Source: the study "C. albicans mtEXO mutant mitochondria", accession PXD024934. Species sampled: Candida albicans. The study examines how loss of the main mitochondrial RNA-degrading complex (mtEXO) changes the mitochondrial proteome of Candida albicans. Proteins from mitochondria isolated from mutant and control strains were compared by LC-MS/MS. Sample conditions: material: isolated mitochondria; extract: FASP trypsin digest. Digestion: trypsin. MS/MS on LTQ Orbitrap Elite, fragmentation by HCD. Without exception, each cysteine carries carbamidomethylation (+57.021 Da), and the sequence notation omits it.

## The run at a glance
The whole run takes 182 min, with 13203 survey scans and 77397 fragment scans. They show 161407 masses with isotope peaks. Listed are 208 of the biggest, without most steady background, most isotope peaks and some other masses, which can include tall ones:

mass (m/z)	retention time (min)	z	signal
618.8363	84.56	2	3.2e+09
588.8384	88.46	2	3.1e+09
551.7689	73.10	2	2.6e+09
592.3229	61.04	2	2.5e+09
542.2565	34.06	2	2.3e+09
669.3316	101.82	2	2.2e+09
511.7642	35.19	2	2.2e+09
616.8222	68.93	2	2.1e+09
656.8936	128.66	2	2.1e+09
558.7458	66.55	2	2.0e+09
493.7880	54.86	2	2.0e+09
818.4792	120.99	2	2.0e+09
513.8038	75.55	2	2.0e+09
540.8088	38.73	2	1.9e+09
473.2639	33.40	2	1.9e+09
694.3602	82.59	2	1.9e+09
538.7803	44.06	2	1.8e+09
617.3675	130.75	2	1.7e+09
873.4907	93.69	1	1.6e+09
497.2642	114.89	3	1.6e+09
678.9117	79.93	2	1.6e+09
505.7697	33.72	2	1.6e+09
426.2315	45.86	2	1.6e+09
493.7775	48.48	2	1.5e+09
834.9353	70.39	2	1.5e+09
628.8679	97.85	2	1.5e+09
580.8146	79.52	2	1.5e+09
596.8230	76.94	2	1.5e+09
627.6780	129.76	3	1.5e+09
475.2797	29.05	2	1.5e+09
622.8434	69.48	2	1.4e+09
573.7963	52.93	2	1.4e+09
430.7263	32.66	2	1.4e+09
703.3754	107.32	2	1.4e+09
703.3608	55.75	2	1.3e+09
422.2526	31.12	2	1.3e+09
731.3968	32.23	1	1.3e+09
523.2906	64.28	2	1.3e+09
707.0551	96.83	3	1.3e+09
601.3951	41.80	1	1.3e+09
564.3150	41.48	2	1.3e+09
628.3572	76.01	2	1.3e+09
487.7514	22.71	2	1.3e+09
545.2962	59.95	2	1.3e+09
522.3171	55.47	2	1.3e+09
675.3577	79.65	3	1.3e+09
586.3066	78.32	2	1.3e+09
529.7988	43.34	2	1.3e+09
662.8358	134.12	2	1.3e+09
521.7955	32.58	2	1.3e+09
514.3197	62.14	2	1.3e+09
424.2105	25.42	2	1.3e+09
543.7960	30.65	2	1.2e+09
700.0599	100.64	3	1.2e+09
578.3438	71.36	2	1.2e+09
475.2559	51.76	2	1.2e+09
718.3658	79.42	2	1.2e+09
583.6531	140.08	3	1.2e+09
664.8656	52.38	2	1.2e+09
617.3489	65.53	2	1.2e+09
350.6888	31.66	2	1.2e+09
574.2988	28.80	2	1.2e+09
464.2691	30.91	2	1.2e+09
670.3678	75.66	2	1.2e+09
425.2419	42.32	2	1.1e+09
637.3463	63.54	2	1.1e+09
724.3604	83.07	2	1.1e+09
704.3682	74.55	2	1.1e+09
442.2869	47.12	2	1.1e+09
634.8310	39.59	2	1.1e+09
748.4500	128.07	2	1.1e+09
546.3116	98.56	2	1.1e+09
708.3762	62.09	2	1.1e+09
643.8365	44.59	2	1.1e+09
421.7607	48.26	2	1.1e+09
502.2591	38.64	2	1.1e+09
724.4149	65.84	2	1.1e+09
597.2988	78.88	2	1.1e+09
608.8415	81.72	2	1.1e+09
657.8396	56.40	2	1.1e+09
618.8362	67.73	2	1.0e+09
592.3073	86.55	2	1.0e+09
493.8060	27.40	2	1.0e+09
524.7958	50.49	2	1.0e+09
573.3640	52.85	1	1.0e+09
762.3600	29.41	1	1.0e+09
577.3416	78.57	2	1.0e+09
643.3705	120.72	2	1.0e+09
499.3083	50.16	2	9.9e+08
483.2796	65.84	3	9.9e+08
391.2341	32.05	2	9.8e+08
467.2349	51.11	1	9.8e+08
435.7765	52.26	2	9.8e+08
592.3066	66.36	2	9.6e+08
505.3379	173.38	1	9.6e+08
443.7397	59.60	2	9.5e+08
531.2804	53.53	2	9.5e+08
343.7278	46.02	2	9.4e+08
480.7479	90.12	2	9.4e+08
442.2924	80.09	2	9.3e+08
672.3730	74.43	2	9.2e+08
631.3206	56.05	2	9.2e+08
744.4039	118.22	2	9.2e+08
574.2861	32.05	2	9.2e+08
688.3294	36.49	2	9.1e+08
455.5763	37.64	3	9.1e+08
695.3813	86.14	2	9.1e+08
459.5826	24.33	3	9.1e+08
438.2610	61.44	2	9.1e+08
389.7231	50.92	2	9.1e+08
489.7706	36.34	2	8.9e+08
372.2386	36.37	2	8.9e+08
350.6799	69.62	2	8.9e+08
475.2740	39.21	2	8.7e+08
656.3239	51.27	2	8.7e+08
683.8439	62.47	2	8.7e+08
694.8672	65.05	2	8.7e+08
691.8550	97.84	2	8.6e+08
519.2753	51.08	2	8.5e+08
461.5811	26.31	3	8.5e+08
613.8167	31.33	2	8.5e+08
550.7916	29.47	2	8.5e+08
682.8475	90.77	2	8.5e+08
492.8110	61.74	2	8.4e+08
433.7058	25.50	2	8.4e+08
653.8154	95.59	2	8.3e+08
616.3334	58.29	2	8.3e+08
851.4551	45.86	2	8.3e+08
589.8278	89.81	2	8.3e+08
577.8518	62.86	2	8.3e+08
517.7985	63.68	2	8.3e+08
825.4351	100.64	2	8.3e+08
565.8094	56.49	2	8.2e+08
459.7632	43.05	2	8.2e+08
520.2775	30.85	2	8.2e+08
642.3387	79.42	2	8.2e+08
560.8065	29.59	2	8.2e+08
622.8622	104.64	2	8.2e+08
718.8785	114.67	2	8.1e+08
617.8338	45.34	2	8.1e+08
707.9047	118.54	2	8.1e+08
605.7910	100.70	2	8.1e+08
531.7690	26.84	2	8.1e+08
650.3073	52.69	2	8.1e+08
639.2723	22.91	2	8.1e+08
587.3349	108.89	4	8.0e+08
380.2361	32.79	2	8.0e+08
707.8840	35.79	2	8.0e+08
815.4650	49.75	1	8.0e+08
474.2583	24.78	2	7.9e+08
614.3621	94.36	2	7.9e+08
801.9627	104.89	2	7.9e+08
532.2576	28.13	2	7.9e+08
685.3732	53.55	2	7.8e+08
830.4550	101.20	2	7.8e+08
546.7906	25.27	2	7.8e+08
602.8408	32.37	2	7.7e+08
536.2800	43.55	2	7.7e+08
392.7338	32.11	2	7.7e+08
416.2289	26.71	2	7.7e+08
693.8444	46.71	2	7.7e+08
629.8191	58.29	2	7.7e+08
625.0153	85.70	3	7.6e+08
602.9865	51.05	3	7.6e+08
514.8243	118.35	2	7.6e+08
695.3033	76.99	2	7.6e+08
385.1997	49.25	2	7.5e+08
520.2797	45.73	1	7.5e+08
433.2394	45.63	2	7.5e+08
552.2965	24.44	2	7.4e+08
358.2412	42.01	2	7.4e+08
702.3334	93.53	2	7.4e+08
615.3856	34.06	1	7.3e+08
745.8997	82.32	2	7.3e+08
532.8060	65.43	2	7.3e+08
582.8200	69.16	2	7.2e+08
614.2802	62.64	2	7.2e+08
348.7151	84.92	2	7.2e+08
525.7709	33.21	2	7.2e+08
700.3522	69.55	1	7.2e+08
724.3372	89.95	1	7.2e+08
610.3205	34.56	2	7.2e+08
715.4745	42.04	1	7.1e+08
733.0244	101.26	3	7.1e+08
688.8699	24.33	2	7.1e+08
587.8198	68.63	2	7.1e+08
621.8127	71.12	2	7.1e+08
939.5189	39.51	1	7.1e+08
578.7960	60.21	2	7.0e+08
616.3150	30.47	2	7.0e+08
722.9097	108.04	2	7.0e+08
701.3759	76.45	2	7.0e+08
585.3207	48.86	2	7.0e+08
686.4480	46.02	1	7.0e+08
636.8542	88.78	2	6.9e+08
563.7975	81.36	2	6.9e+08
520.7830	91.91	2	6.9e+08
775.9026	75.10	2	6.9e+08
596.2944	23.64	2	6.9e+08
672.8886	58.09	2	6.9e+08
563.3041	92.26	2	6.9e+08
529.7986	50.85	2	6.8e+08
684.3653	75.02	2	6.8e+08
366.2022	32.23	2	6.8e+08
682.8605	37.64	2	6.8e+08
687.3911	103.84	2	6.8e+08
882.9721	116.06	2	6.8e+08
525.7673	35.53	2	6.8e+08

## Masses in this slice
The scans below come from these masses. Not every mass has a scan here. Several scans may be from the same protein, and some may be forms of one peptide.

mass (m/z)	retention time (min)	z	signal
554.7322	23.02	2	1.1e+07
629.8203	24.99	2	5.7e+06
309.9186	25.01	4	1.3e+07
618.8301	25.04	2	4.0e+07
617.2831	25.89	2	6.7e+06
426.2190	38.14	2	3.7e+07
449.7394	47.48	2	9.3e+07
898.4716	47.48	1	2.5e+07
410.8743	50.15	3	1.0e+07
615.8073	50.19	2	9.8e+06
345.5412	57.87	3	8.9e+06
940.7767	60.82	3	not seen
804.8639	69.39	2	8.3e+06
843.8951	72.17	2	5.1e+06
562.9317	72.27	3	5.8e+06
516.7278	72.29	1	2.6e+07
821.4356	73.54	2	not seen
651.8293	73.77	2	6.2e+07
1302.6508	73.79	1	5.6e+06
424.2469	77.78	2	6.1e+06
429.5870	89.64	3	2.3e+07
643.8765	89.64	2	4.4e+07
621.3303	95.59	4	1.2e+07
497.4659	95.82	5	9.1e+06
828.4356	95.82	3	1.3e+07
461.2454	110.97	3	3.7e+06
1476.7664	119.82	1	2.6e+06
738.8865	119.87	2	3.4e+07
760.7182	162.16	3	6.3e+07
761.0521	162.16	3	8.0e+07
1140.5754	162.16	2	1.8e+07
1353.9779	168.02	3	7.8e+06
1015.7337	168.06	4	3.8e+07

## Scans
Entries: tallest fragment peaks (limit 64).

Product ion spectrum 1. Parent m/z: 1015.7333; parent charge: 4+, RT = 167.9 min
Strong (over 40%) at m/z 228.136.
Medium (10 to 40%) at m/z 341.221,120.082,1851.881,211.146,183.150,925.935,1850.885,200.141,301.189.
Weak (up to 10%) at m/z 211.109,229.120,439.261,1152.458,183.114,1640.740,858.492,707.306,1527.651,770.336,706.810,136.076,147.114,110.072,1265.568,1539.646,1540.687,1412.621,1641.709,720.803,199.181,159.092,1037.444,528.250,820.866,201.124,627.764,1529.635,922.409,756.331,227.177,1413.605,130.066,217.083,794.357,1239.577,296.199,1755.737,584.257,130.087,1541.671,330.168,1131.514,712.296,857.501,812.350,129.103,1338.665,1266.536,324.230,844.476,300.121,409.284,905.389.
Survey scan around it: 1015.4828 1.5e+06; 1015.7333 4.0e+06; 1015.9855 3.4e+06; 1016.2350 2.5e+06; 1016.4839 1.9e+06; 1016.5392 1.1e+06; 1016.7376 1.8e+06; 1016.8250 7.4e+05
Sequence: LNIIDTPGFGNNVDNHDSWVPIIDFIDDQHESYMK as its M+1 isotope
Confidence: fair, 80%
Lower-ranked matches: -
Protein: Septin (CDC12, A0A1D8PCY5), if the peptide is right
Ions assigned:
- 110.07: Imm-H
- 120.08: Imm-F
- 129.10: y1-H2O
- 130.09: y1-NH3
- 136.08: Imm-Y
- 147.11: y1
- 159.09: Imm-W
- 183.15: int(PI-CO)
- 199.18: int(II-CO)
- 200.14: a2
- 201.12: int(ID-CO)
- 211.11: b2-NH3
- 211.15: int(PI)
- 217.08: int(DT)
- 227.18: int(II)
- 228.14: b2
- 229.12: int(ID)
- 324.23: int(PII)
- 330.17: int(IDT)
- 341.22: b3
- 439.26: int(PIID)
- 528.25: y4
- 706.81: y11²⁺
- 707.31: y11²⁺ iso1
- 794.36: y6
- 812.35: y13-NH3²⁺
- 820.87: y13²⁺
- 905.39: y7-NH3
- 922.41: y7
- 925.94: y15²⁺
- 1037.44: y8
- 1152.46: y9
- 1265.57: y10
- 1338.67: b13-NH3
- 1412.62: y11
- 1527.65: y12
- 1640.74: y13
- 1850.89: y15
- 1851.88: y15 iso1

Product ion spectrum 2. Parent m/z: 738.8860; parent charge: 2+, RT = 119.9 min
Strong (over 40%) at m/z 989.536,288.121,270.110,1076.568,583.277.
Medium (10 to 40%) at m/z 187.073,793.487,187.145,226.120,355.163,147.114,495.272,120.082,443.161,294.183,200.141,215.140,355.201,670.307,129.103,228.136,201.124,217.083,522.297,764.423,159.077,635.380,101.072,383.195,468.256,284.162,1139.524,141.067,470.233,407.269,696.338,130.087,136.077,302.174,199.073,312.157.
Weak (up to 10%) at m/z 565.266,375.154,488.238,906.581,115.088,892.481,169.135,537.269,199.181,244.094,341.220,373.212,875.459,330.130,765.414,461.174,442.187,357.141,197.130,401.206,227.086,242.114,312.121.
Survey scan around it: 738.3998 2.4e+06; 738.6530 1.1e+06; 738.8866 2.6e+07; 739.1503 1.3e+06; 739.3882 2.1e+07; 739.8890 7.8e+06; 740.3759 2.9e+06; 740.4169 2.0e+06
Sequence: ADTLSPQELDIFK
Confidence: firm, 99%
Lower-ranked matches: -
Protein: Septin (CDC12, A0A1D8PCY5)
Ions assigned:
- 101.07: Imm-Q
- 120.08: Imm-F
- 129.10: y1-H2O
- 130.09: y1-NH3
- 147.11: y1
- 159.08: a2
- 187.07: b2
- 187.15: int(TL-CO)
- 197.13: int(TL-H2O)
- 199.07: int(DT-H2O)
- 201.12: int(LS)
- 215.14: int(TL)
- 217.08: int(DT)
- 226.12: int(PQ)
- 270.11: b3-H2O
- 284.16: int(TLS-H2O)
- 288.12: b3
- 294.18: y2
- 302.17: int(TLS)
- 355.16: int(PQE)
- 373.21: a4
- 383.20: b4-H2O
- 401.21: b4
- 407.27: y3
- 488.24: b5
- 495.27: y8²⁺
- 522.30: y4
- 583.28: int(PQELD)
- 635.38: y5
- 764.42: y6
- 875.46: y7-NH3
- 892.48: y7
- 989.54: y8
- 1076.57: y9

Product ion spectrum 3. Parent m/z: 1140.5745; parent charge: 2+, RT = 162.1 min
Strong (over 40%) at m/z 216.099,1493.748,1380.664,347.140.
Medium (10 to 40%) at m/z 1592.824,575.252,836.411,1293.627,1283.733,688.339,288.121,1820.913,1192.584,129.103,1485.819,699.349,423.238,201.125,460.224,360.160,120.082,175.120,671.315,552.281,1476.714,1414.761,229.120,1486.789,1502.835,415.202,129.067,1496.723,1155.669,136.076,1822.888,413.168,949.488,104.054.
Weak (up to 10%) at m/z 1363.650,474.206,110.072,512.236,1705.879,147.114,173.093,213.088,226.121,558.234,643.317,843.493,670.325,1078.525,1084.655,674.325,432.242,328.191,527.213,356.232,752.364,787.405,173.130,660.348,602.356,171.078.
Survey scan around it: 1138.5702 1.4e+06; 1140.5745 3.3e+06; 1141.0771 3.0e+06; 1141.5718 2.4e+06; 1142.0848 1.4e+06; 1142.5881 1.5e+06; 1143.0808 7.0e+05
Sequence: TNMLDLVLSTNELHFETFR
Confidence: firm, 99%
Lower-ranked matches: -
Protein: Septin (CDC12, A0A1D8PCY5)
Ions assigned:
- 104.05: Imm-M
- 110.07: Imm-H
- 120.08: Imm-F
- 173.13: int(LS-CO)
- 175.12: y1
- 201.13: int(LS)
- 216.10: b2
- 229.12: int(LD)
- 328.19: int(DLV)
- 347.14: b3
- 360.16: int(MLD)
- 423.24: y3
- 460.22: b4
- 474.21: int(NMLD)
- 552.28: y4
- 575.25: b5
- 670.33: b6-H2O
- 671.32: b6-NH3
- 688.34: b6
- 699.35: y5
- 787.41: b7
- 836.41: y6
- 949.49: y7
- 1078.53: y8
- 1192.58: y9
- 1293.63: y10
- 1380.66: y11
- 1476.71: y12-NH3
- 1493.75: y12
- 1592.82: y13
- 1820.91: y15

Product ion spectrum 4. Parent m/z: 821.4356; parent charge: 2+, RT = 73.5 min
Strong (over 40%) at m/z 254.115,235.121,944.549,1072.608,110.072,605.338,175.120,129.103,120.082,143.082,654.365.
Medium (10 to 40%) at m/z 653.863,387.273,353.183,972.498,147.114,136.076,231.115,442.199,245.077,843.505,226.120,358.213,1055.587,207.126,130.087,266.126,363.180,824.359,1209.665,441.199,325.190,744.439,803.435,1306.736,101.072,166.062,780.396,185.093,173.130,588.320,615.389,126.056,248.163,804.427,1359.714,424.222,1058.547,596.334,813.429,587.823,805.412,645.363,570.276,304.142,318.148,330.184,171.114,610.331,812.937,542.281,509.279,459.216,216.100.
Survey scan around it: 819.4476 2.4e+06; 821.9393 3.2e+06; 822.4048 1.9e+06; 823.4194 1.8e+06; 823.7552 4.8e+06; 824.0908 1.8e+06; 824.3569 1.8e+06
Sequence: FTSPHQTVEIDIVR
Confidence: firm, 99%
Lower-ranked matches: -
Protein: Septin (CDC12, A0A1D8PCY5)
Ions assigned:
- 101.07: Imm-Q
- 110.07: Imm-H
- 120.08: Imm-F
- 175.12: y1
- 231.12: b2-H2O
- 318.15: b3-H2O
- 363.18: int(PHQ)
- 387.27: y3
- 570.28: b5
- 596.33: y10-H2O²⁺
- 605.34: y10²⁺
- 615.39: y5
- 645.36: y11-NH3²⁺
- 653.86: y11²⁺
- 654.37: y11²⁺ iso1
- 744.44: y6
- 812.94: prec-NH3²⁺
- 843.51: y7
- 944.55: y8
- 1055.59: y9-NH3
- 1072.61: y9
- 1209.67: y10
- 1306.74: y11

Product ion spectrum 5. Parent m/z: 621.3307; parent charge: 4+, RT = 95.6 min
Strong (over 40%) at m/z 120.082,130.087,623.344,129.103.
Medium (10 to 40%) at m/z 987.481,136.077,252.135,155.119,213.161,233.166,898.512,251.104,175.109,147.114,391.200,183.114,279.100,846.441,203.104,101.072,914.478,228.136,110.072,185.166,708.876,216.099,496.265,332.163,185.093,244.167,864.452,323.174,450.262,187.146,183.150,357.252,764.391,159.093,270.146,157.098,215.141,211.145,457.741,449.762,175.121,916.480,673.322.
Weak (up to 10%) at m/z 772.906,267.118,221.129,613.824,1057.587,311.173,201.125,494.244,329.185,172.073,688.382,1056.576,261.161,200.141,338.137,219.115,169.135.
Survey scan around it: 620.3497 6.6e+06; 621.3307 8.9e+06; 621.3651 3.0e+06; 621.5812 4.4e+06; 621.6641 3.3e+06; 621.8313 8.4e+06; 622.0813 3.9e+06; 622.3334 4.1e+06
Sequence: TTFINTLFQTSLKPHQEPSHR
Confidence: good, 90%
Lower-ranked matches: -
Protein: Septin (CDC12, A0A1D8PCY5)
Ions assigned:
- 101.07: Imm-Q
- 110.07: Imm-H
- 120.08: Imm-F
- 175.11: a2
- 175.12: y1
- 185.09: b2-H2O
- 203.10: b2
- 311.17: int(INT-H2O)
- 329.19: int(INT)
- 332.16: b3-H2O
- 494.24: y8²⁺
- 496.27: y4
- 708.88: y12²⁺
- 764.39: y13-NH3²⁺
- 772.91: y13²⁺
- 846.44: y14²⁺
- 987.48: y8

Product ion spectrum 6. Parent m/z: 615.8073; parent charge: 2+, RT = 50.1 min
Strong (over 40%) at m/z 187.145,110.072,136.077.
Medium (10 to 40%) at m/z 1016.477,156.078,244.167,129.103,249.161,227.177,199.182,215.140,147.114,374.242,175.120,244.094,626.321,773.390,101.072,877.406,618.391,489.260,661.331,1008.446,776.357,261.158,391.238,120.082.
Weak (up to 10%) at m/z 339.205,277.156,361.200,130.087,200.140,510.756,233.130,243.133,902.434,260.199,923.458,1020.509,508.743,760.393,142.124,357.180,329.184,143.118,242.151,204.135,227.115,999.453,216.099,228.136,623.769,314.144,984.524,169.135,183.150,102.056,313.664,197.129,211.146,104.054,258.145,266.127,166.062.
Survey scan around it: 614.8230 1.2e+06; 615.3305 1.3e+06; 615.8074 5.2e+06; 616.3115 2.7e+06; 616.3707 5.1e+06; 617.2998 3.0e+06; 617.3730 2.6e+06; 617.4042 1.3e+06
Sequence: TINEFHQWR
Confidence: firm, 99%
Lower-ranked matches: -
Protein: Uncharacterized protein (CAALFM_CR10800CA, A0A1D8PUA3)
Ions assigned:
- 101.07: Imm-Q
- 102.06: Imm-E
- 110.07: Imm-H
- 120.08: Imm-F
- 175.12: y1
- 187.15: a2
- 197.13: b2-H2O
- 215.14: b2
- 313.66: y4²⁺
- 329.18: b3
- 357.18: int(INE)
- 361.20: y2
- 489.26: y3
- 508.74: y7²⁺
- 626.32: y4
- 773.39: y5
- 902.43: y6
- 999.45: y7-NH3
- 1016.48: y7

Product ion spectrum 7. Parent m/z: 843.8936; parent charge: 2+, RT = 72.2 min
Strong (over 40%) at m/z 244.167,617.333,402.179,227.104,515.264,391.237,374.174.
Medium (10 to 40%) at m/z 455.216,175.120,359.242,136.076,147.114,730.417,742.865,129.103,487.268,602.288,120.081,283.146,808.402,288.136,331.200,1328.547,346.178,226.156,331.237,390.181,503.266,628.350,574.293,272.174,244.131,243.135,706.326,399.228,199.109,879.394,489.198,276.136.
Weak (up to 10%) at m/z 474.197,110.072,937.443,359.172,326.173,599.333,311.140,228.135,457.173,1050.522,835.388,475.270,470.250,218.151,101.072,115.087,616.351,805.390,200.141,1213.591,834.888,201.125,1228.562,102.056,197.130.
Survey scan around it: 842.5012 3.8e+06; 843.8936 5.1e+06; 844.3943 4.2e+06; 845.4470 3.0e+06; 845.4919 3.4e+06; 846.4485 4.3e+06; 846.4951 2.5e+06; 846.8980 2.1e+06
Sequence: SDRDYLEGYNDALR
Confidence: firm, 99%
Lower-ranked matches: -
Protein: Uncharacterized protein (CAALFM_CR10800CA, A0A1D8PUA3)
Ions assigned:
- 102.06: Imm-E
- 136.08: Imm-Y
- 175.12: y1
- 359.17: b3
- 359.24: y3
- 457.17: b4-NH3
- 474.20: b4
- 742.87: y12²⁺
- 808.40: y7
- 834.89: prec-H2O²⁺
- 835.39: prec-NH3²⁺
- 879.39: b7
- 937.44: y8
- 1050.52: y9
- 1213.59: y10
- 1328.55: b11

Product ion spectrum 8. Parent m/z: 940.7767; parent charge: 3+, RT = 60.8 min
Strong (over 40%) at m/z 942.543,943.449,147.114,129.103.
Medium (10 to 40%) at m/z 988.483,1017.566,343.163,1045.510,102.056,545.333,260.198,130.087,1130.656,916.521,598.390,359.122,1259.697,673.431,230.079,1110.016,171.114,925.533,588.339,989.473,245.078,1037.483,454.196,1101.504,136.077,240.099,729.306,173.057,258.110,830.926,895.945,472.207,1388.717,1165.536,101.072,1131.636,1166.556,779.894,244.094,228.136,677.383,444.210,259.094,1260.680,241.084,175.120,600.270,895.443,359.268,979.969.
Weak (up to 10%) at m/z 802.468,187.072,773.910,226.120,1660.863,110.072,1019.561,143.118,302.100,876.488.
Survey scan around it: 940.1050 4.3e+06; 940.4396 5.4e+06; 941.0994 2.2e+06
Sequence: LGGDEQENGEENGTEELTNEKGEVIK as its M+2 isotope
Confidence: firm, 99%
Lower-ranked matches: -
Protein: Septin (CDC12, A0A1D8PCY5)
Ions assigned:
- 101.07: Imm-Q
- 102.06: Imm-E
- 129.10: y1-H2O
- 130.09: y1-NH3
- 143.12: a2
- 147.11: y1
- 171.11: b2
- 173.06: int(GD)
- 187.07: int(GE)
- 228.14: b3
- 230.08: int(GGD)
- 240.10: int(EQ-H2O)
- 241.08: int(EE-H2O)
- 244.09: int(EN)
- 245.08: int(DE)
- 258.11: int(EQ)
- 259.09: int(EE)
- 260.20: y2
- 302.10: int(GDE)
- 343.16: b4
- 359.12: int(GGDE)
- 359.27: y3
- 444.21: a5
- 454.20: b5-H2O
- 472.21: b5
- 545.33: y5
- 600.27: b6
- 673.43: y6
- 729.31: b7
- 773.91: y14²⁺
- 802.47: y7
- 830.93: y15²⁺
- 895.44: y16²⁺
- 895.95: y16²⁺ iso1
- 916.52: y8
- 979.97: y18-NH3²⁺
- 988.48: y18²⁺
- 1017.57: y9
- 1045.51: y19²⁺
- 1101.50: y20-NH3²⁺
- 1110.02: y20²⁺
- 1130.66: y10
- 1165.54: y21-NH3²⁺
- 1259.70: y11
- 1388.72: y12
- 1660.86: y15

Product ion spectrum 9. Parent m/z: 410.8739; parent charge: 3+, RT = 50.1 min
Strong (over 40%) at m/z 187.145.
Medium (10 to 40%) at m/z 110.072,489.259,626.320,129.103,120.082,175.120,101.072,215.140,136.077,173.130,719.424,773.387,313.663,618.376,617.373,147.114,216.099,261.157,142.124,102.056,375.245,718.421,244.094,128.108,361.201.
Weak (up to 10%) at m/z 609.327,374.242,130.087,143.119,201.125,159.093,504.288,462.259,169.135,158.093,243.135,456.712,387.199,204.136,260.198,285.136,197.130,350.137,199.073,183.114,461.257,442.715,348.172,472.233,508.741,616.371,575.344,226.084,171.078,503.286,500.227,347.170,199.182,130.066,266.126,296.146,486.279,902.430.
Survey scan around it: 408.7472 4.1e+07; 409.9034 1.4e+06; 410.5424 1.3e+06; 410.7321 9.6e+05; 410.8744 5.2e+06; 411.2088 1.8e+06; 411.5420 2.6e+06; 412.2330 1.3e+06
Same neutral mass as scan 6, in a different charge state and at about the same time. Shared peaks include that scan's y1, y2, y3, y4, y4²⁺, y5, y6 and y7²⁺.
Sequence: TINEFHQWR
Confidence: firm, 99%
Lower-ranked matches: -
Protein: Uncharacterized protein (CAALFM_CR10800CA, A0A1D8PUA3)
Ions assigned:
- 101.07: Imm-Q
- 102.06: Imm-E
- 110.07: Imm-H
- 120.08: Imm-F
- 158.09: y1-NH3
- 159.09: Imm-W
- 175.12: y1
- 187.15: a2
- 197.13: b2-H2O
- 215.14: b2
- 216.10: int(NE-CO)
- 226.08: int(NE-H2O)
- 244.09: int(NE)
- 266.13: int(HQ)
- 285.14: int(FH)
- 313.66: y4²⁺
- 361.20: y2
- 387.20: y5²⁺
- 442.72: y6-H2O²⁺
- 472.23: y3-NH3
- 489.26: y3
- 500.23: y7-NH3²⁺
- 508.74: y7²⁺
- 626.32: y4
- 773.39: y5
- 902.43: y6

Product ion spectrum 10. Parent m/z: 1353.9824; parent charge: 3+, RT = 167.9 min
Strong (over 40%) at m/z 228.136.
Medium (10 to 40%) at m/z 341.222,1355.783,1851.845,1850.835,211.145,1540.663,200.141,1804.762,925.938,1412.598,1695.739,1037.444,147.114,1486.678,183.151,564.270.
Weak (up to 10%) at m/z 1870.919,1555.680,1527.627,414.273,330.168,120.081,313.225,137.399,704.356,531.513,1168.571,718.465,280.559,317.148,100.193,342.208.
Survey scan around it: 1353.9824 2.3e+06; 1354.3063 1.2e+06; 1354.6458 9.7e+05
Sequence: LNIIDTPGFGNNVDNHDSWVPIIDFIDDQHESYMK as its M+1 isotope
Confidence: speculative, 35%
Lower-ranked matches: LNIIDTPGFGNNVDN[Deamidated]HDSWVPIIDFIDDQHESYMK, speculative, 10%; LNIIDTPGFGN[Deamidated]NVDNHDSWVPIIDFIDDQHESYMK, speculative, 10%; LNIIDTPGFGNN[Deamidated]VDNHDSWVPIIDFIDDQHESYMK, speculative, 10%
A deamidated peptide is hard to tell from a heavier isotope of the unmodified one.
Protein: Septin (CDC12, A0A1D8PCY5), if the peptide is right
Ions assigned for the first candidate:
- 120.08: Imm-F
- 147.11: y1
- 183.15: int(PI-CO)
- 200.14: a2
- 211.15: int(PI)
- 228.14: b2
- 313.23: a3
- 330.17: int(IDT)
- 341.22: b3
- 925.94: y15²⁺
- 1037.44: y8
- 1412.60: y11
- 1527.63: y12
- 1850.84: y15
- 1851.85: y15 iso1

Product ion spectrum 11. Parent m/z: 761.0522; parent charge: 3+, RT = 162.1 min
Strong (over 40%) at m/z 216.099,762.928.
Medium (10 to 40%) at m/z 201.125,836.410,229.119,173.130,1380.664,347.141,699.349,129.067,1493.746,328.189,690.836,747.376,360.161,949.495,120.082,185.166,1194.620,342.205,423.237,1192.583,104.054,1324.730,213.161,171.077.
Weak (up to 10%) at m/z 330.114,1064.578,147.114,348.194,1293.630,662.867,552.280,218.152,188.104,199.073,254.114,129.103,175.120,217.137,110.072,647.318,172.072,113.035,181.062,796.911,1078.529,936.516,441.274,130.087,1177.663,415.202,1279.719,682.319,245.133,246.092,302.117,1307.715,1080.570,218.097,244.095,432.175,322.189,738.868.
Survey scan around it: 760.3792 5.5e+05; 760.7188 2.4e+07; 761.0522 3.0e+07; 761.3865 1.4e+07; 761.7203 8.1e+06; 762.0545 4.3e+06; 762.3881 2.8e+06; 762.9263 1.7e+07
Sequence: TNMLDLVLSTNELHFETFR as its M+1 isotope
Confidence: firm, 99%
Lower-ranked matches: -
Protein: Septin (CDC12, A0A1D8PCY5)
Ions assigned:
- 104.05: Imm-M
- 110.07: Imm-H
- 120.08: Imm-F
- 173.13: int(LS-CO)
- 175.12: y1
- 185.17: int(LV-CO)
- 188.10: a2
- 199.07: b2-NH3
- 201.13: int(LS)
- 213.16: int(LV)
- 216.10: b2
- 217.14: int(ML-CO)
- 218.10: int(NM-CO)
- 229.12: int(LD)
- 244.10: int(NE)
- 245.13: int(ML)
- 246.09: int(NM)
- 322.19: y2
- 328.19: int(DLV)
- 330.11: b3-NH3
- 342.21: int(LDL)
- 347.14: b3
- 360.16: int(MLD)
- 423.24: y3
- 432.18: int(STNE)
- 441.27: int(LDLV)
- 552.28: y4
- 647.32: y10²⁺
- 682.32: y5-NH3
- 690.84: y11²⁺
- 699.35: y5
- 738.87: y12-NH3²⁺
- 747.38: y12²⁺
- 796.91: y13²⁺
- 836.41: y6
- 949.50: y7
- 1078.53: y8
- 1192.58: y9
- 1293.63: y10
- 1380.66: y11
- 1493.75: y12

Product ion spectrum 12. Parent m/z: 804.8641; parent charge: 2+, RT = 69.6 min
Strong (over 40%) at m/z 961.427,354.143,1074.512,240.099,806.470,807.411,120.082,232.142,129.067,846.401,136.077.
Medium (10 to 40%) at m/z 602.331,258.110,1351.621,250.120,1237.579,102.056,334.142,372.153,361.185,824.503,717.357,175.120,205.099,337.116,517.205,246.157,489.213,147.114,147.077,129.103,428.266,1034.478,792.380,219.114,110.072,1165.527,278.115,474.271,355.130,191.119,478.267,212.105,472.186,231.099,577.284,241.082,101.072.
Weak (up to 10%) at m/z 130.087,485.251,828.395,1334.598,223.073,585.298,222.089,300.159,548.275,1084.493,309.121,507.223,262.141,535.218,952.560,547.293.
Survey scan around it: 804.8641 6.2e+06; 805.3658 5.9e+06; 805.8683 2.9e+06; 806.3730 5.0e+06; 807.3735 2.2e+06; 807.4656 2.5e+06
Sequence: EQNYLDEDQLEGR
Confidence: firm, 99%
Lower-ranked matches: -
Protein: Uncharacterized protein (CAALFM_CR10800CA, A0A1D8PUA3)
Ions assigned:
- 101.07: Imm-Q
- 102.06: a1
- 136.08: Imm-Y
- 175.12: y1
- 232.14: y2
- 240.10: b2-H2O
- 241.08: b2-NH3
- 250.12: int(NY-CO)
- 258.11: b2
- 278.12: int(NY)
- 300.16: int(LEG)
- 354.14: b3-H2O
- 355.13: b3-NH3
- 361.19: y3
- 372.15: b3
- 474.27: y4
- 507.22: a4
- 517.21: b4-H2O
- 535.22: b4
- 585.30: y5-NH3
- 602.33: y5
- 717.36: y6
- 828.40: y7-H2O
- 846.40: y7
- 961.43: y8
- 1074.51: y9
- 1237.58: y10
- 1334.60: y11-NH3
- 1351.62: y11

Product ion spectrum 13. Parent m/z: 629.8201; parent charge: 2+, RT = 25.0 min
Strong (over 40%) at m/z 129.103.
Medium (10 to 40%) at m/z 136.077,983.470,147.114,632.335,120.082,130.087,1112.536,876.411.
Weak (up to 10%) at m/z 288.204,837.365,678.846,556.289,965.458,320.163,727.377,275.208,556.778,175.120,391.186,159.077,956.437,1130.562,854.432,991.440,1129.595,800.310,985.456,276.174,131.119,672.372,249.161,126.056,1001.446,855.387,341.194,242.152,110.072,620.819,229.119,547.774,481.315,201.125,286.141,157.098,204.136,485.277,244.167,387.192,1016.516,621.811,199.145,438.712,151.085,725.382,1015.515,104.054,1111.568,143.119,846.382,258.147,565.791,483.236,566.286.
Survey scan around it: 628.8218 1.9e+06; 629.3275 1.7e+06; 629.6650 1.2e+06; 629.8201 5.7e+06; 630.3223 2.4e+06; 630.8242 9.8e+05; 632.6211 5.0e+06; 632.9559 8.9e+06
Sequence: FKEEEDALKK with a sodium ion in place of a proton (+21.982 Da); the site is not settled
Confidence: good, 90%
Lower-ranked matches: -
Protein: Septin (CDC12, A0A1D8PCY5)
Ions assigned:
- 120.08: Imm-F
- 129.10: y1-H2O
- 130.09: y1-NH3
- 147.11: y1
- 275.21: y2
- 276.17: b2
- 387.19: int(KEE)
- 483.24: y8-H2O²⁺
- 547.77: y9-NH3²⁺
- 556.29: y9²⁺
- 556.78: b9²⁺
- 620.82: prec-H2O²⁺
- 725.38: y6
- 800.31: b6
- 854.43: y7
- 965.46: y8-H2O
- 983.47: y8
- 1111.57: y9
- 1112.54: b9

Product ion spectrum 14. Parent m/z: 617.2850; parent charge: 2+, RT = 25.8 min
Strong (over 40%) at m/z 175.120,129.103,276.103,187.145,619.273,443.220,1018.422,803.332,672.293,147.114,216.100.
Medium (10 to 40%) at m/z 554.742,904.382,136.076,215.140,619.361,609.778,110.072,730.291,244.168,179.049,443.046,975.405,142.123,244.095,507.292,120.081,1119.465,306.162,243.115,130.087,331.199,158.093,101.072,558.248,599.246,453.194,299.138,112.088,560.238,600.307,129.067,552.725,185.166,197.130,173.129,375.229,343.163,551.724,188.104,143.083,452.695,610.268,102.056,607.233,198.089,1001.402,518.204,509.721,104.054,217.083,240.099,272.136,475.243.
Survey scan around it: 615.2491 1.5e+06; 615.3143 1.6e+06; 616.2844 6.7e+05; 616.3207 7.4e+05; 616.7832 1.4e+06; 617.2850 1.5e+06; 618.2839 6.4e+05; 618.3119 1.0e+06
Sequence: ITNTMNDHMR as its M+1 isotope
Confidence: firm, 99%
Lower-ranked matches: -
Protein: Uncharacterized protein (CAALFM_CR10800CA, A0A1D8PUA3)
Ions assigned:
- 104.05: Imm-M
- 110.07: Imm-H
- 112.09: Imm-R-NH3
- 158.09: y1-NH3
- 175.12: y1
- 187.15: a2
- 197.13: b2-H2O
- 215.14: b2
- 306.16: y2
- 443.22: y3
- 452.70: y7²⁺
- 453.19: y7²⁺ iso1
- 509.72: y8²⁺
- 551.72: y9-NH3²⁺
- 558.25: y4
- 560.24: y9²⁺
- 672.29: y5
- 803.33: y6
- 904.38: y7
- 1001.40: y8-NH3
- 1018.42: y8
- 1119.47: y9

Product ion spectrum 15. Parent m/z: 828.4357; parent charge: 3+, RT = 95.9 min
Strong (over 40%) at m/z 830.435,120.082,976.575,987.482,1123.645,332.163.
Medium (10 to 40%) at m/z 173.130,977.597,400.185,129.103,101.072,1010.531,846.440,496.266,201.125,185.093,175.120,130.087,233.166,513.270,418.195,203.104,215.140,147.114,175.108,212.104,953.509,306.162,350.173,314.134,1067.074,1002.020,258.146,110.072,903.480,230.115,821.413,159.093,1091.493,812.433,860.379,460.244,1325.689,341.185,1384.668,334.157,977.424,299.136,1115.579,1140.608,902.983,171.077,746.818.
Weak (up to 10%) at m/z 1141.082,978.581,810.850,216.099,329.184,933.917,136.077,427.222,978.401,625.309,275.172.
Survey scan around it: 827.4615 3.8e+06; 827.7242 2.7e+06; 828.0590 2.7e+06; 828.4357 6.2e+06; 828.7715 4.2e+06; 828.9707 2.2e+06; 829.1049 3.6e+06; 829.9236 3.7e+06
Sequence: TTFINTLFQTSLKPHQEPSHR as its M+1 isotope
Confidence: firm, 99%
Lower-ranked matches: -
Protein: Septin (CDC12, A0A1D8PCY5)
Ions assigned:
- 101.07: Imm-Q
- 110.07: Imm-H
- 120.08: Imm-F
- 175.11: a2
- 175.12: y1
- 185.09: b2-H2O
- 203.10: b2
- 314.13: int(EPS)
- 329.18: int(INT)
- 332.16: b3-H2O
- 350.17: b3
- 496.27: y4
- 625.31: y5
- 846.44: y14²⁺
- 902.98: y15²⁺
- 903.48: y15²⁺ iso1
- 953.51: y16²⁺
- 987.48: y8
- 1002.02: y17-NH3²⁺
- 1010.53: y17²⁺
- 1067.07: y18²⁺
- 1115.58: y9
- 1140.61: y19²⁺

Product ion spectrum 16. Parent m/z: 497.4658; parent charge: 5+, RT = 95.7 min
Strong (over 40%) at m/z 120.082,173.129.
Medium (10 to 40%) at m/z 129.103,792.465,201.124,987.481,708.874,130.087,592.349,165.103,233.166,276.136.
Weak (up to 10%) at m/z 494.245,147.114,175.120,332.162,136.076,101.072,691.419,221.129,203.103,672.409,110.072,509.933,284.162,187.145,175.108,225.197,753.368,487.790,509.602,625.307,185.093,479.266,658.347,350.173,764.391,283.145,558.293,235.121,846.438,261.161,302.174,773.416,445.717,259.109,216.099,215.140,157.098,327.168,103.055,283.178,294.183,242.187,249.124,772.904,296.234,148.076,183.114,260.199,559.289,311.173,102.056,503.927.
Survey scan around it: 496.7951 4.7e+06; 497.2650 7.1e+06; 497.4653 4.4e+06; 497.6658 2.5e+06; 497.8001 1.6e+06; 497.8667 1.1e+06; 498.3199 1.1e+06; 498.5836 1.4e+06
Sequence: TTFINTLFQTSLKPHQEPSHR as its M+1 isotope
Confidence: firm, 99%
Lower-ranked matches: -
Protein: Septin (CDC12, A0A1D8PCY5)
Ions assigned:
- 101.07: Imm-Q
- 102.06: Imm-E
- 110.07: Imm-H
- 120.08: Imm-F
- 175.11: a2
- 175.12: y1
- 185.09: b2-H2O
- 203.10: b2
- 284.16: int(TSL-H2O)
- 302.17: int(TSL)
- 332.16: b3-H2O
- 350.17: b3
- 445.72: y7²⁺
- 494.25: y8²⁺
- 558.29: y9²⁺
- 559.29: b5-H2O
- 625.31: y5
- 658.35: y11²⁺
- 708.87: y12²⁺
- 753.37: y6
- 764.39: y13-NH3²⁺
- 772.90: y13²⁺
- 773.42: b7-H2O
- 846.44: y14²⁺
- 987.48: y8

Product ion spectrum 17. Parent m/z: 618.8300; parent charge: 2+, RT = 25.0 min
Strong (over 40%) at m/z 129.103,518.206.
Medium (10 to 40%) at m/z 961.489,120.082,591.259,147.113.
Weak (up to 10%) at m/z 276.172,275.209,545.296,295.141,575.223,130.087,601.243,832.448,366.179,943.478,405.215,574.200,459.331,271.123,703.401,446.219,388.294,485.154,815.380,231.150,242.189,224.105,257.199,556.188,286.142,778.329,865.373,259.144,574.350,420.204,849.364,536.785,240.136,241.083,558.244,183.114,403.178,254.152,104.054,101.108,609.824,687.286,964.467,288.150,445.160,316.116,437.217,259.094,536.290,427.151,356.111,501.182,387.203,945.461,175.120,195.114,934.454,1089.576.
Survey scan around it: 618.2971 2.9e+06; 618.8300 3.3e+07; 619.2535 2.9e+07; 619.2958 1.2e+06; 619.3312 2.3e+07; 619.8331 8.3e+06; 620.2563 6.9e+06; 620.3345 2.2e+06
Against scan 13, this peptide measures about 21.98 Da lighter. Recurring here: that scan's b2, y1 and y2. Moved by the same mass: scan 13's b6 to 778.33, y6 to 703.40, y7 to 832.45, y8 to 961.49, y9 to 1089.58.
Sequence: FKEEEDALKK
Confidence: firm, 99%
Lower-ranked matches: -
Protein: Septin (CDC12, A0A1D8PCY5)
Ions assigned:
- 101.11: Imm-K
- 120.08: Imm-F
- 129.10: y1-H2O
- 130.09: y1-NH3
- 147.11: y1
- 257.20: y2-H2O
- 259.14: b2-NH3
- 275.21: y2
- 276.17: b2
- 316.12: int(EDA)
- 387.20: b3-H2O
- 388.29: y3
- 405.22: b3
- 445.16: int(EEDA)
- 459.33: y4
- 536.29: y9-H2O²⁺
- 536.79: y9-NH3²⁺
- 545.30: y9²⁺
- 609.82: prec-H2O²⁺
- 703.40: y6
- 778.33: b6
- 832.45: y7
- 849.36: b7
- 943.48: y8-H2O
- 961.49: y8
- 1089.58: y9

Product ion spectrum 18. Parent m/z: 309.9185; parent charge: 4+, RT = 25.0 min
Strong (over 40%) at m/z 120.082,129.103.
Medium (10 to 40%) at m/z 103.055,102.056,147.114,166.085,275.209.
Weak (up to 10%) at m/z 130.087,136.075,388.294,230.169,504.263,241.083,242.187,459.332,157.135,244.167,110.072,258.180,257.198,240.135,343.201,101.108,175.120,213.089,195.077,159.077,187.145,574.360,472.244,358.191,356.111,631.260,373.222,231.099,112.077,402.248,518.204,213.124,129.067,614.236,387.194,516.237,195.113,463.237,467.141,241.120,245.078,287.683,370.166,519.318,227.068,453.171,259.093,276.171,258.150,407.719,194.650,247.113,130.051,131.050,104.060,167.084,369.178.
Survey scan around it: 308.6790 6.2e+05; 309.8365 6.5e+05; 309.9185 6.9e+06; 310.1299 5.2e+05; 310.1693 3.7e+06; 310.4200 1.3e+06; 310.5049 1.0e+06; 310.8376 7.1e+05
The same neutral mass as scan 17, at another charge and at about the same time. Recurring here: scan 17's b2, y1, y2, y3 and y4.
Sequence: FKEEEDALKK
Confidence: firm, 99%
Lower-ranked matches: -
Protein: Septin (CDC12, A0A1D8PCY5)
Ions assigned:
- 101.11: Imm-K
- 102.06: Imm-E
- 120.08: Imm-F
- 129.10: y1-H2O
- 130.09: y1-NH3
- 147.11: y1
- 194.65: y3²⁺
- 227.07: int(ED-H2O)
- 230.17: y4²⁺
- 231.10: int(EE-CO)
- 241.08: int(EE-H2O)
- 242.19: int(LK)
- 245.08: int(ED)
- 257.20: y2-H2O
- 258.18: y2-NH3
- 259.09: int(EE)
- 275.21: y2
- 276.17: b2
- 287.68: y5²⁺
- 343.20: y6-H2O²⁺
- 388.29: y3
- 407.72: y7-H2O²⁺
- 459.33: y4
- 472.24: y8-H2O²⁺
- 574.36: y5

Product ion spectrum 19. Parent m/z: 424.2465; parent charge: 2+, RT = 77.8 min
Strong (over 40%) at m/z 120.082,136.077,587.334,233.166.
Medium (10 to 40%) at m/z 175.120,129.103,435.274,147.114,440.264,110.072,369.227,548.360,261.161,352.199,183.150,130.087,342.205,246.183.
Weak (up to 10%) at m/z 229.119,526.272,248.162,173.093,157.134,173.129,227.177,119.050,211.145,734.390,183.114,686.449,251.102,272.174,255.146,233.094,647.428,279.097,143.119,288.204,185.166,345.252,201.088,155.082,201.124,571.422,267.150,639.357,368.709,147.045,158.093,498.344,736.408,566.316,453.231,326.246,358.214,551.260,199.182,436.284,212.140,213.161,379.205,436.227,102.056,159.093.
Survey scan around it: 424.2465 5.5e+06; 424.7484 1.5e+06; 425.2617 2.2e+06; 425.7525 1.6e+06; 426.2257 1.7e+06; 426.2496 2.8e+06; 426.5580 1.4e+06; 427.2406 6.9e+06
Sequence: LFFAPPR
Confidence: firm, 99%
Lower-ranked matches: -
Protein: Uncharacterized protein (CAALFM_CR10800CA, A0A1D8PUA3)
Ions assigned:
- 120.08: Imm-F
- 158.09: y1-NH3
- 175.12: y1
- 233.17: a2
- 255.15: y2-NH3
- 261.16: b2
- 272.17: y2
- 352.20: y3-NH3
- 369.23: y3
- 440.26: y4
- 587.33: y5

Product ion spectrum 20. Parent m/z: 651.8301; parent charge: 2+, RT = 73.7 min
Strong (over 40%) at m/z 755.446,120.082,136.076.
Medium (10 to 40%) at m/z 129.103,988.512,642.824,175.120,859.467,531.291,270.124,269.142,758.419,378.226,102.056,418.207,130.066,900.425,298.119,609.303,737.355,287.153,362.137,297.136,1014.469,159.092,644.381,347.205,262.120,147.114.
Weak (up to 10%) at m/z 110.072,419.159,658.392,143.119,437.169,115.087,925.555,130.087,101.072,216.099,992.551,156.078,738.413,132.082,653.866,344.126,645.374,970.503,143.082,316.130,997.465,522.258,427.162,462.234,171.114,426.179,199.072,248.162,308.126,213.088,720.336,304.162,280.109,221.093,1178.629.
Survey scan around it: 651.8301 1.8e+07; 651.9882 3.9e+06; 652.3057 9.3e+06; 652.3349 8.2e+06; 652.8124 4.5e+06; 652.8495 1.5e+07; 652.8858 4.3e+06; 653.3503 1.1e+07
Sequence: QWETNIINER
Confidence: firm, 99%
Lower-ranked matches: -
Protein: Septin (CDC12, A0A1D8PCY5)
Ions assigned:
- 101.07: a1
- 102.06: Imm-E
- 159.09: Imm-W
- 175.12: y1
- 287.15: a2
- 297.14: b2-H2O
- 298.12: b2-NH3
- 304.16: y2
- 418.21: y3
- 426.18: b3-H2O
- 427.16: b3-NH3
- 531.29: y4
- 642.82: prec-H2O²⁺
- 644.38: y5
- 758.42: y6
- 859.47: y7
- 970.50: y8-H2O
- 988.51: y8
Likely interfering peptide: AAFNYQFDATR, 2+, precursor 652.31. Ions: b2 143.08, y3 347.21, y4 462.23, y5 609.30, y7 900.43, y8 1014.47

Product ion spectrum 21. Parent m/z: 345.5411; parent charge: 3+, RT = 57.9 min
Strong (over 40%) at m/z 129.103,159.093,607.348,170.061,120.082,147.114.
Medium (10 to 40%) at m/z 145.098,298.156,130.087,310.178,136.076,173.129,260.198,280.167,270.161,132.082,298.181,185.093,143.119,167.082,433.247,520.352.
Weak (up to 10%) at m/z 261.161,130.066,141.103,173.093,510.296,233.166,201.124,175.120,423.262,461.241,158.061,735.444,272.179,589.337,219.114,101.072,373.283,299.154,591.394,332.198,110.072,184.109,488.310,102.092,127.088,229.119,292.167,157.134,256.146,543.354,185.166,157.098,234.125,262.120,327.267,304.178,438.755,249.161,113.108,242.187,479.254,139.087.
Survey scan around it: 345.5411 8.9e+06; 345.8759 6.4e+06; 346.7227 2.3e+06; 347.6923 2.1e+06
Sequence: IWKPSLYK
Confidence: firm, 99%
Lower-ranked matches: -
Protein: Uncharacterized protein (CAALFM_CR10800CA, A0A1D8PUA3)
Ions assigned:
- 129.10: y1-H2O
- 130.09: y1-NH3
- 136.08: Imm-Y
- 147.11: y1
- 159.09: Imm-W
- 272.18: a2
- 292.17: y2-H2O
- 304.18: y5²⁺
- 310.18: y2
- 423.26: y3
- 461.24: int(PSLY)
- 510.30: y4
- 589.34: y5-H2O
- 607.35: y5
- 735.44: y6

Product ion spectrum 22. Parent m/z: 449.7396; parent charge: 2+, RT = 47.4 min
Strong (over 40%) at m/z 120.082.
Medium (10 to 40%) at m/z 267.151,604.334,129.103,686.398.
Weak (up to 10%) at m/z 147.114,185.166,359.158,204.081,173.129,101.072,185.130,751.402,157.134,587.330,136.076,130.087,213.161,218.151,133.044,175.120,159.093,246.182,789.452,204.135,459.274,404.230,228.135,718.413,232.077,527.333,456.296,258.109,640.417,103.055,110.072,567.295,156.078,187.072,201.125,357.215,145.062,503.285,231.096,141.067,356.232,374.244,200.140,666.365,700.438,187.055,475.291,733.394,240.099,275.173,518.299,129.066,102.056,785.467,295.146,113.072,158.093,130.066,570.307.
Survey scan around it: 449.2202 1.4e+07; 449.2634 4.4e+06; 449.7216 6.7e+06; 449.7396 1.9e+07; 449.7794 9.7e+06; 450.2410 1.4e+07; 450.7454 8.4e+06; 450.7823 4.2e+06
Sequence: FFTEQVK
Confidence: firm, 98%
Lower-ranked matches: -
Protein: Septin (CDC12, A0A1D8PCY5)
Ions assigned:
- 101.07: Imm-Q
- 102.06: Imm-E
- 120.08: Imm-F
- 129.10: y1-H2O
- 130.09: y1-NH3
- 147.11: y1
- 200.14: int(QV-CO)
- 228.14: int(QV)
- 240.10: int(EQ-H2O)
- 246.18: y2
- 258.11: int(EQ)
- 267.15: a2
- 295.15: b2
- 356.23: y3-H2O
- 357.22: y3-NH3
- 359.16: int(TEQ)
- 374.24: y3
- 503.29: y4
- 604.33: y5
- 733.39: y6-H2O
- 751.40: y6

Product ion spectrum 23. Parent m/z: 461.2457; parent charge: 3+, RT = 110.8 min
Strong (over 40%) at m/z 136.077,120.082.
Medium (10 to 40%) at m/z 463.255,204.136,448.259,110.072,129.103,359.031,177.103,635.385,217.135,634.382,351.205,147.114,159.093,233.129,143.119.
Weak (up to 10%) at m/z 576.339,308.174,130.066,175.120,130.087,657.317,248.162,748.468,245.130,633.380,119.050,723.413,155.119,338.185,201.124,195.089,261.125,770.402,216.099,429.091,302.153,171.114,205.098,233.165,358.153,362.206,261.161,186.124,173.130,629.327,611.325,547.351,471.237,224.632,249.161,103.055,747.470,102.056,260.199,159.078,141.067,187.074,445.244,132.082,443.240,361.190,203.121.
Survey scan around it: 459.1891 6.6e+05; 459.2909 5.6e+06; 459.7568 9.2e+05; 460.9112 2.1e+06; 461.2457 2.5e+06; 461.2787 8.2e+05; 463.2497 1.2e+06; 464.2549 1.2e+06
Sequence: LGHYWLYPFGK as its M+1 isotope
Confidence: firm, 99%
Lower-ranked matches: -
Protein: Uncharacterized protein (CAALFM_CR10800CA, A0A1D8PUA3)
Ions assigned:
- 110.07: Imm-H
- 120.08: Imm-F
- 129.10: y1-H2O
- 130.09: y1-NH3
- 136.08: Imm-Y
- 143.12: a2
- 147.11: y1
- 159.09: Imm-W
- 171.11: b2
- 177.10: int(FG-CO)
- 186.12: y2-H2O
- 195.09: int(GH)
- 204.14: y2
- 205.10: int(FG)
- 217.14: int(PF-CO)
- 224.63: y4²⁺
- 233.13: int(YP-CO)
- 245.13: int(PF)
- 261.13: int(YP)
- 302.15: int(PFG)
- 308.17: b3
- 351.21: y3
- 358.15: int(GHY)
- 443.24: a4
- 448.26: y4
- 471.24: b4
- 611.33: y5
- 629.33: a5
- 657.32: b5
- 770.40: b6

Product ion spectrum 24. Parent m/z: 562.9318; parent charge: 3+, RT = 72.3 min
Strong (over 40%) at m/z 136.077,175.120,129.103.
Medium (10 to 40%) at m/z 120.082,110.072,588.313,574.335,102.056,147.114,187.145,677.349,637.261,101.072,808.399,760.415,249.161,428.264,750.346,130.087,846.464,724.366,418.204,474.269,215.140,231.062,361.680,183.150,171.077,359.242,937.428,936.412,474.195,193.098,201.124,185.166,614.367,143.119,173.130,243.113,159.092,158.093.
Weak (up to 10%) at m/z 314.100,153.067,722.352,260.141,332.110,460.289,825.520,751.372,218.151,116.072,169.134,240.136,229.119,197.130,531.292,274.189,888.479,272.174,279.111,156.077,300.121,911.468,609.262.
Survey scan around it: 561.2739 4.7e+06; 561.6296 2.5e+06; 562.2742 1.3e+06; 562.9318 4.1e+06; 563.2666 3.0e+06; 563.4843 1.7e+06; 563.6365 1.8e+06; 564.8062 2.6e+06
Same neutral mass as scan 7, at another charge and at about the same time. Shared peaks include that scan's b4, y1, y3 and y7.
Sequence: SDRDYLEGYNDALR
Confidence: firm, 99%
Lower-ranked matches: -
Protein: Uncharacterized protein (CAALFM_CR10800CA, A0A1D8PUA3)
Ions assigned:
- 102.06: Imm-E
- 136.08: Imm-Y
- 158.09: y1-NH3
- 175.12: y1
- 359.24: y3
- 474.20: b4
- 474.27: y4
- 588.31: y5
- 609.26: a5
- 637.26: b5
- 722.35: a6
- 750.35: b6
- 751.37: y6
- 808.40: y7
- 936.41: b8

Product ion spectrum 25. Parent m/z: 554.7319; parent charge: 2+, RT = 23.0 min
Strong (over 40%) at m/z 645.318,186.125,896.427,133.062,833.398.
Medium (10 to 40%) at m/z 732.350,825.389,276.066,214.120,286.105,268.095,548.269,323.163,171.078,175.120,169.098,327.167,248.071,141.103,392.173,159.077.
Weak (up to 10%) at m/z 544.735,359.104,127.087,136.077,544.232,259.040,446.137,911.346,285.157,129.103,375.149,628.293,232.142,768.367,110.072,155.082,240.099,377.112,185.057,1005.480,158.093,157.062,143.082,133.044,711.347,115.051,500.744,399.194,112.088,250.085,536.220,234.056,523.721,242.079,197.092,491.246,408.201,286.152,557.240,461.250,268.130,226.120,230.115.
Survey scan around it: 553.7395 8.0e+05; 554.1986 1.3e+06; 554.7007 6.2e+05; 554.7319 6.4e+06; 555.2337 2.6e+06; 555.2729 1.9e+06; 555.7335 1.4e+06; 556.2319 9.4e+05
Sequence: DCTSPGVCGR
Confidence: firm, 99%
Lower-ranked matches: -
Protein: Uncharacterized protein (CAALFM_CR10800CA, A0A1D8PUA3)
Ions assigned:
- 112.09: Imm-R-NH3
- 133.04: Imm-C(cam)
- 158.09: y1-NH3
- 175.12: y1
- 232.14: y2
- 248.07: a2
- 276.07: b2
- 323.16: y6²⁺
- 359.10: b3-H2O
- 375.15: y3-NH3
- 377.11: b3
- 392.17: y3
- 408.20: y8-H2O²⁺
- 446.14: b4-H2O
- 491.25: y4
- 548.27: y5
- 628.29: y6-NH3
- 645.32: y6
- 732.35: y7
- 833.40: y8
Likely interfering peptide: NVAGGYSSAQR, 2+, precursor 555.27. Ions: b2 214.12, b3 285.16, y4 461.25, y6 711.35, y7 768.37, y8 825.39, y9 896.43

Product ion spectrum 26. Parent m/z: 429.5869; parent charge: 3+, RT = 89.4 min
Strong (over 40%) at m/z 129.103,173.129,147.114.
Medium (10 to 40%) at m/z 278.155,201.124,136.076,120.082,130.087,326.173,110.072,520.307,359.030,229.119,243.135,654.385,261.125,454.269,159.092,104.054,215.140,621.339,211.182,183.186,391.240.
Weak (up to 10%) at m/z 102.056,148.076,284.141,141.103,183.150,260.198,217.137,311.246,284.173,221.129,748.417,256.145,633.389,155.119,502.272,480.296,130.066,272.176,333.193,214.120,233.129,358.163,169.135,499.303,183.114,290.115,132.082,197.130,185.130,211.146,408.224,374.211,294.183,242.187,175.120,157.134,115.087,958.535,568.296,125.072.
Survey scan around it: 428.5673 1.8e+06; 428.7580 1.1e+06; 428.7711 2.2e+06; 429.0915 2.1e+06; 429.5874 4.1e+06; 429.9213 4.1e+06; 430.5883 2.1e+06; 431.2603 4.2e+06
Sequence: SLKPLDIEIMK
Confidence: firm, 99%
Lower-ranked matches: -
Protein: Septin (CDC12, A0A1D8PCY5)
Ions assigned:
- 102.06: Imm-E
- 104.05: Imm-M
- 129.10: y1-H2O
- 130.09: y1-NH3
- 147.11: y1
- 173.13: a2
- 183.11: b2-H2O
- 201.12: b2
- 261.13: y2-NH3
- 278.16: y2
- 326.17: int(PLD)
- 358.16: int(DIE)
- 374.21: y3-NH3
- 391.24: y3
- 454.27: int(KPLD)
- 502.27: y4-H2O
- 654.39: b6
- 958.54: y8

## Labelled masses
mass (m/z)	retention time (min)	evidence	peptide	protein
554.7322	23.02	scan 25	DCTSPGVCGR	Uncharacterized protein (A0A1D8PUA3)
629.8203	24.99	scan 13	FKEEEDALKK with a sodium ion in place of a proton (+21.982 Da); the site is not settled	CDC12
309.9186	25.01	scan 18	FKEEEDALKK	CDC12
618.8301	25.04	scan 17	FKEEEDALKK	CDC12
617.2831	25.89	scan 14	ITNTMNDHMR as its M+1 isotope	Uncharacterized protein (A0A1D8PUA3)
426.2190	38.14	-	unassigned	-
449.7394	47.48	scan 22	FFTEQVK	CDC12
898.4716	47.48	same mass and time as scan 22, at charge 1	FFTEQVK	CDC12
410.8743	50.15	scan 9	TINEFHQWR	Uncharacterized protein (A0A1D8PUA3)
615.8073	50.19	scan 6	TINEFHQWR	Uncharacterized protein (A0A1D8PUA3)
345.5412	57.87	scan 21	IWKPSLYK	Uncharacterized protein (A0A1D8PUA3)
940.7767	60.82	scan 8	LGGDEQENGEENGTEELTNEKGEVIK as its M+2 isotope	CDC12
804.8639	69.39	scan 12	EQNYLDEDQLEGR	Uncharacterized protein (A0A1D8PUA3)
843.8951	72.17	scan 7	SDRDYLEGYNDALR	Uncharacterized protein (A0A1D8PUA3)
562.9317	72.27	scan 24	SDRDYLEGYNDALR	Uncharacterized protein (A0A1D8PUA3)
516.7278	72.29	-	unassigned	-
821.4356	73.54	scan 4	FTSPHQTVEIDIVR	CDC12
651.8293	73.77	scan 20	QWETNIINER	CDC12
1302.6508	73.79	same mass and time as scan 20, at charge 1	QWETNIINER	CDC12
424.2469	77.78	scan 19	LFFAPPR	Uncharacterized protein (A0A1D8PUA3)
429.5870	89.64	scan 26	SLKPLDIEIMK	CDC12
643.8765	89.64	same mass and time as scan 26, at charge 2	SLKPLDIEIMK	CDC12
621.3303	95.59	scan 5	TTFINTLFQTSLKPHQEPSHR	CDC12
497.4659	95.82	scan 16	TTFINTLFQTSLKPHQEPSHR as its M+1 isotope	CDC12
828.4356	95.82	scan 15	TTFINTLFQTSLKPHQEPSHR as its M+1 isotope	CDC12
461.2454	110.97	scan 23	LGHYWLYPFGK as its M+1 isotope	Uncharacterized protein (A0A1D8PUA3)
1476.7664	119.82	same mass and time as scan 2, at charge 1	ADTLSPQELDIFK	CDC12
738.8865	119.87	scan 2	ADTLSPQELDIFK	CDC12
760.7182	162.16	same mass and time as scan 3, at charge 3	TNMLDLVLSTNELHFETFR	CDC12
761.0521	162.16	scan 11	TNMLDLVLSTNELHFETFR as its M+1 isotope	CDC12
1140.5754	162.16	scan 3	TNMLDLVLSTNELHFETFR	CDC12
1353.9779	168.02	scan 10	LNIIDTPGFGNNVDNHDSWVPIIDFIDDQHESYMK as its M+1 isotope (only a guess)	CDC12, if the peptide is right
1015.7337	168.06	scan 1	LNIIDTPGFGNNVDNHDSWVPIIDFIDDQHESYMK as its M+1 isotope (uncertain)	CDC12, if the peptide is right

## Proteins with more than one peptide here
- Scans 2, 3, 4, 5, 8, 11, 13, 15, 16, 17, 18, 20, 22 and 26: 9 peptides of Septin (CDC12, A0A1D8PCY5). These scans cover residues 38-58, 62-75, 149-159, 174-186, 272-290, 294-319, 335-351 and 359-368 of its 397 residues. Scans 1 and 10 may belong here too.
- Scans 6, 7, 9, 12, 14, 19, 21, 23, 24 and 25: 8 peptides of Uncharacterized protein (CAALFM_CR10800CA, A0A1D8PUA3). These scans cover residues 84-97, 201-208, 285-295, 302-323, 330-336, 429-438 and 653-662 of its 923 residues.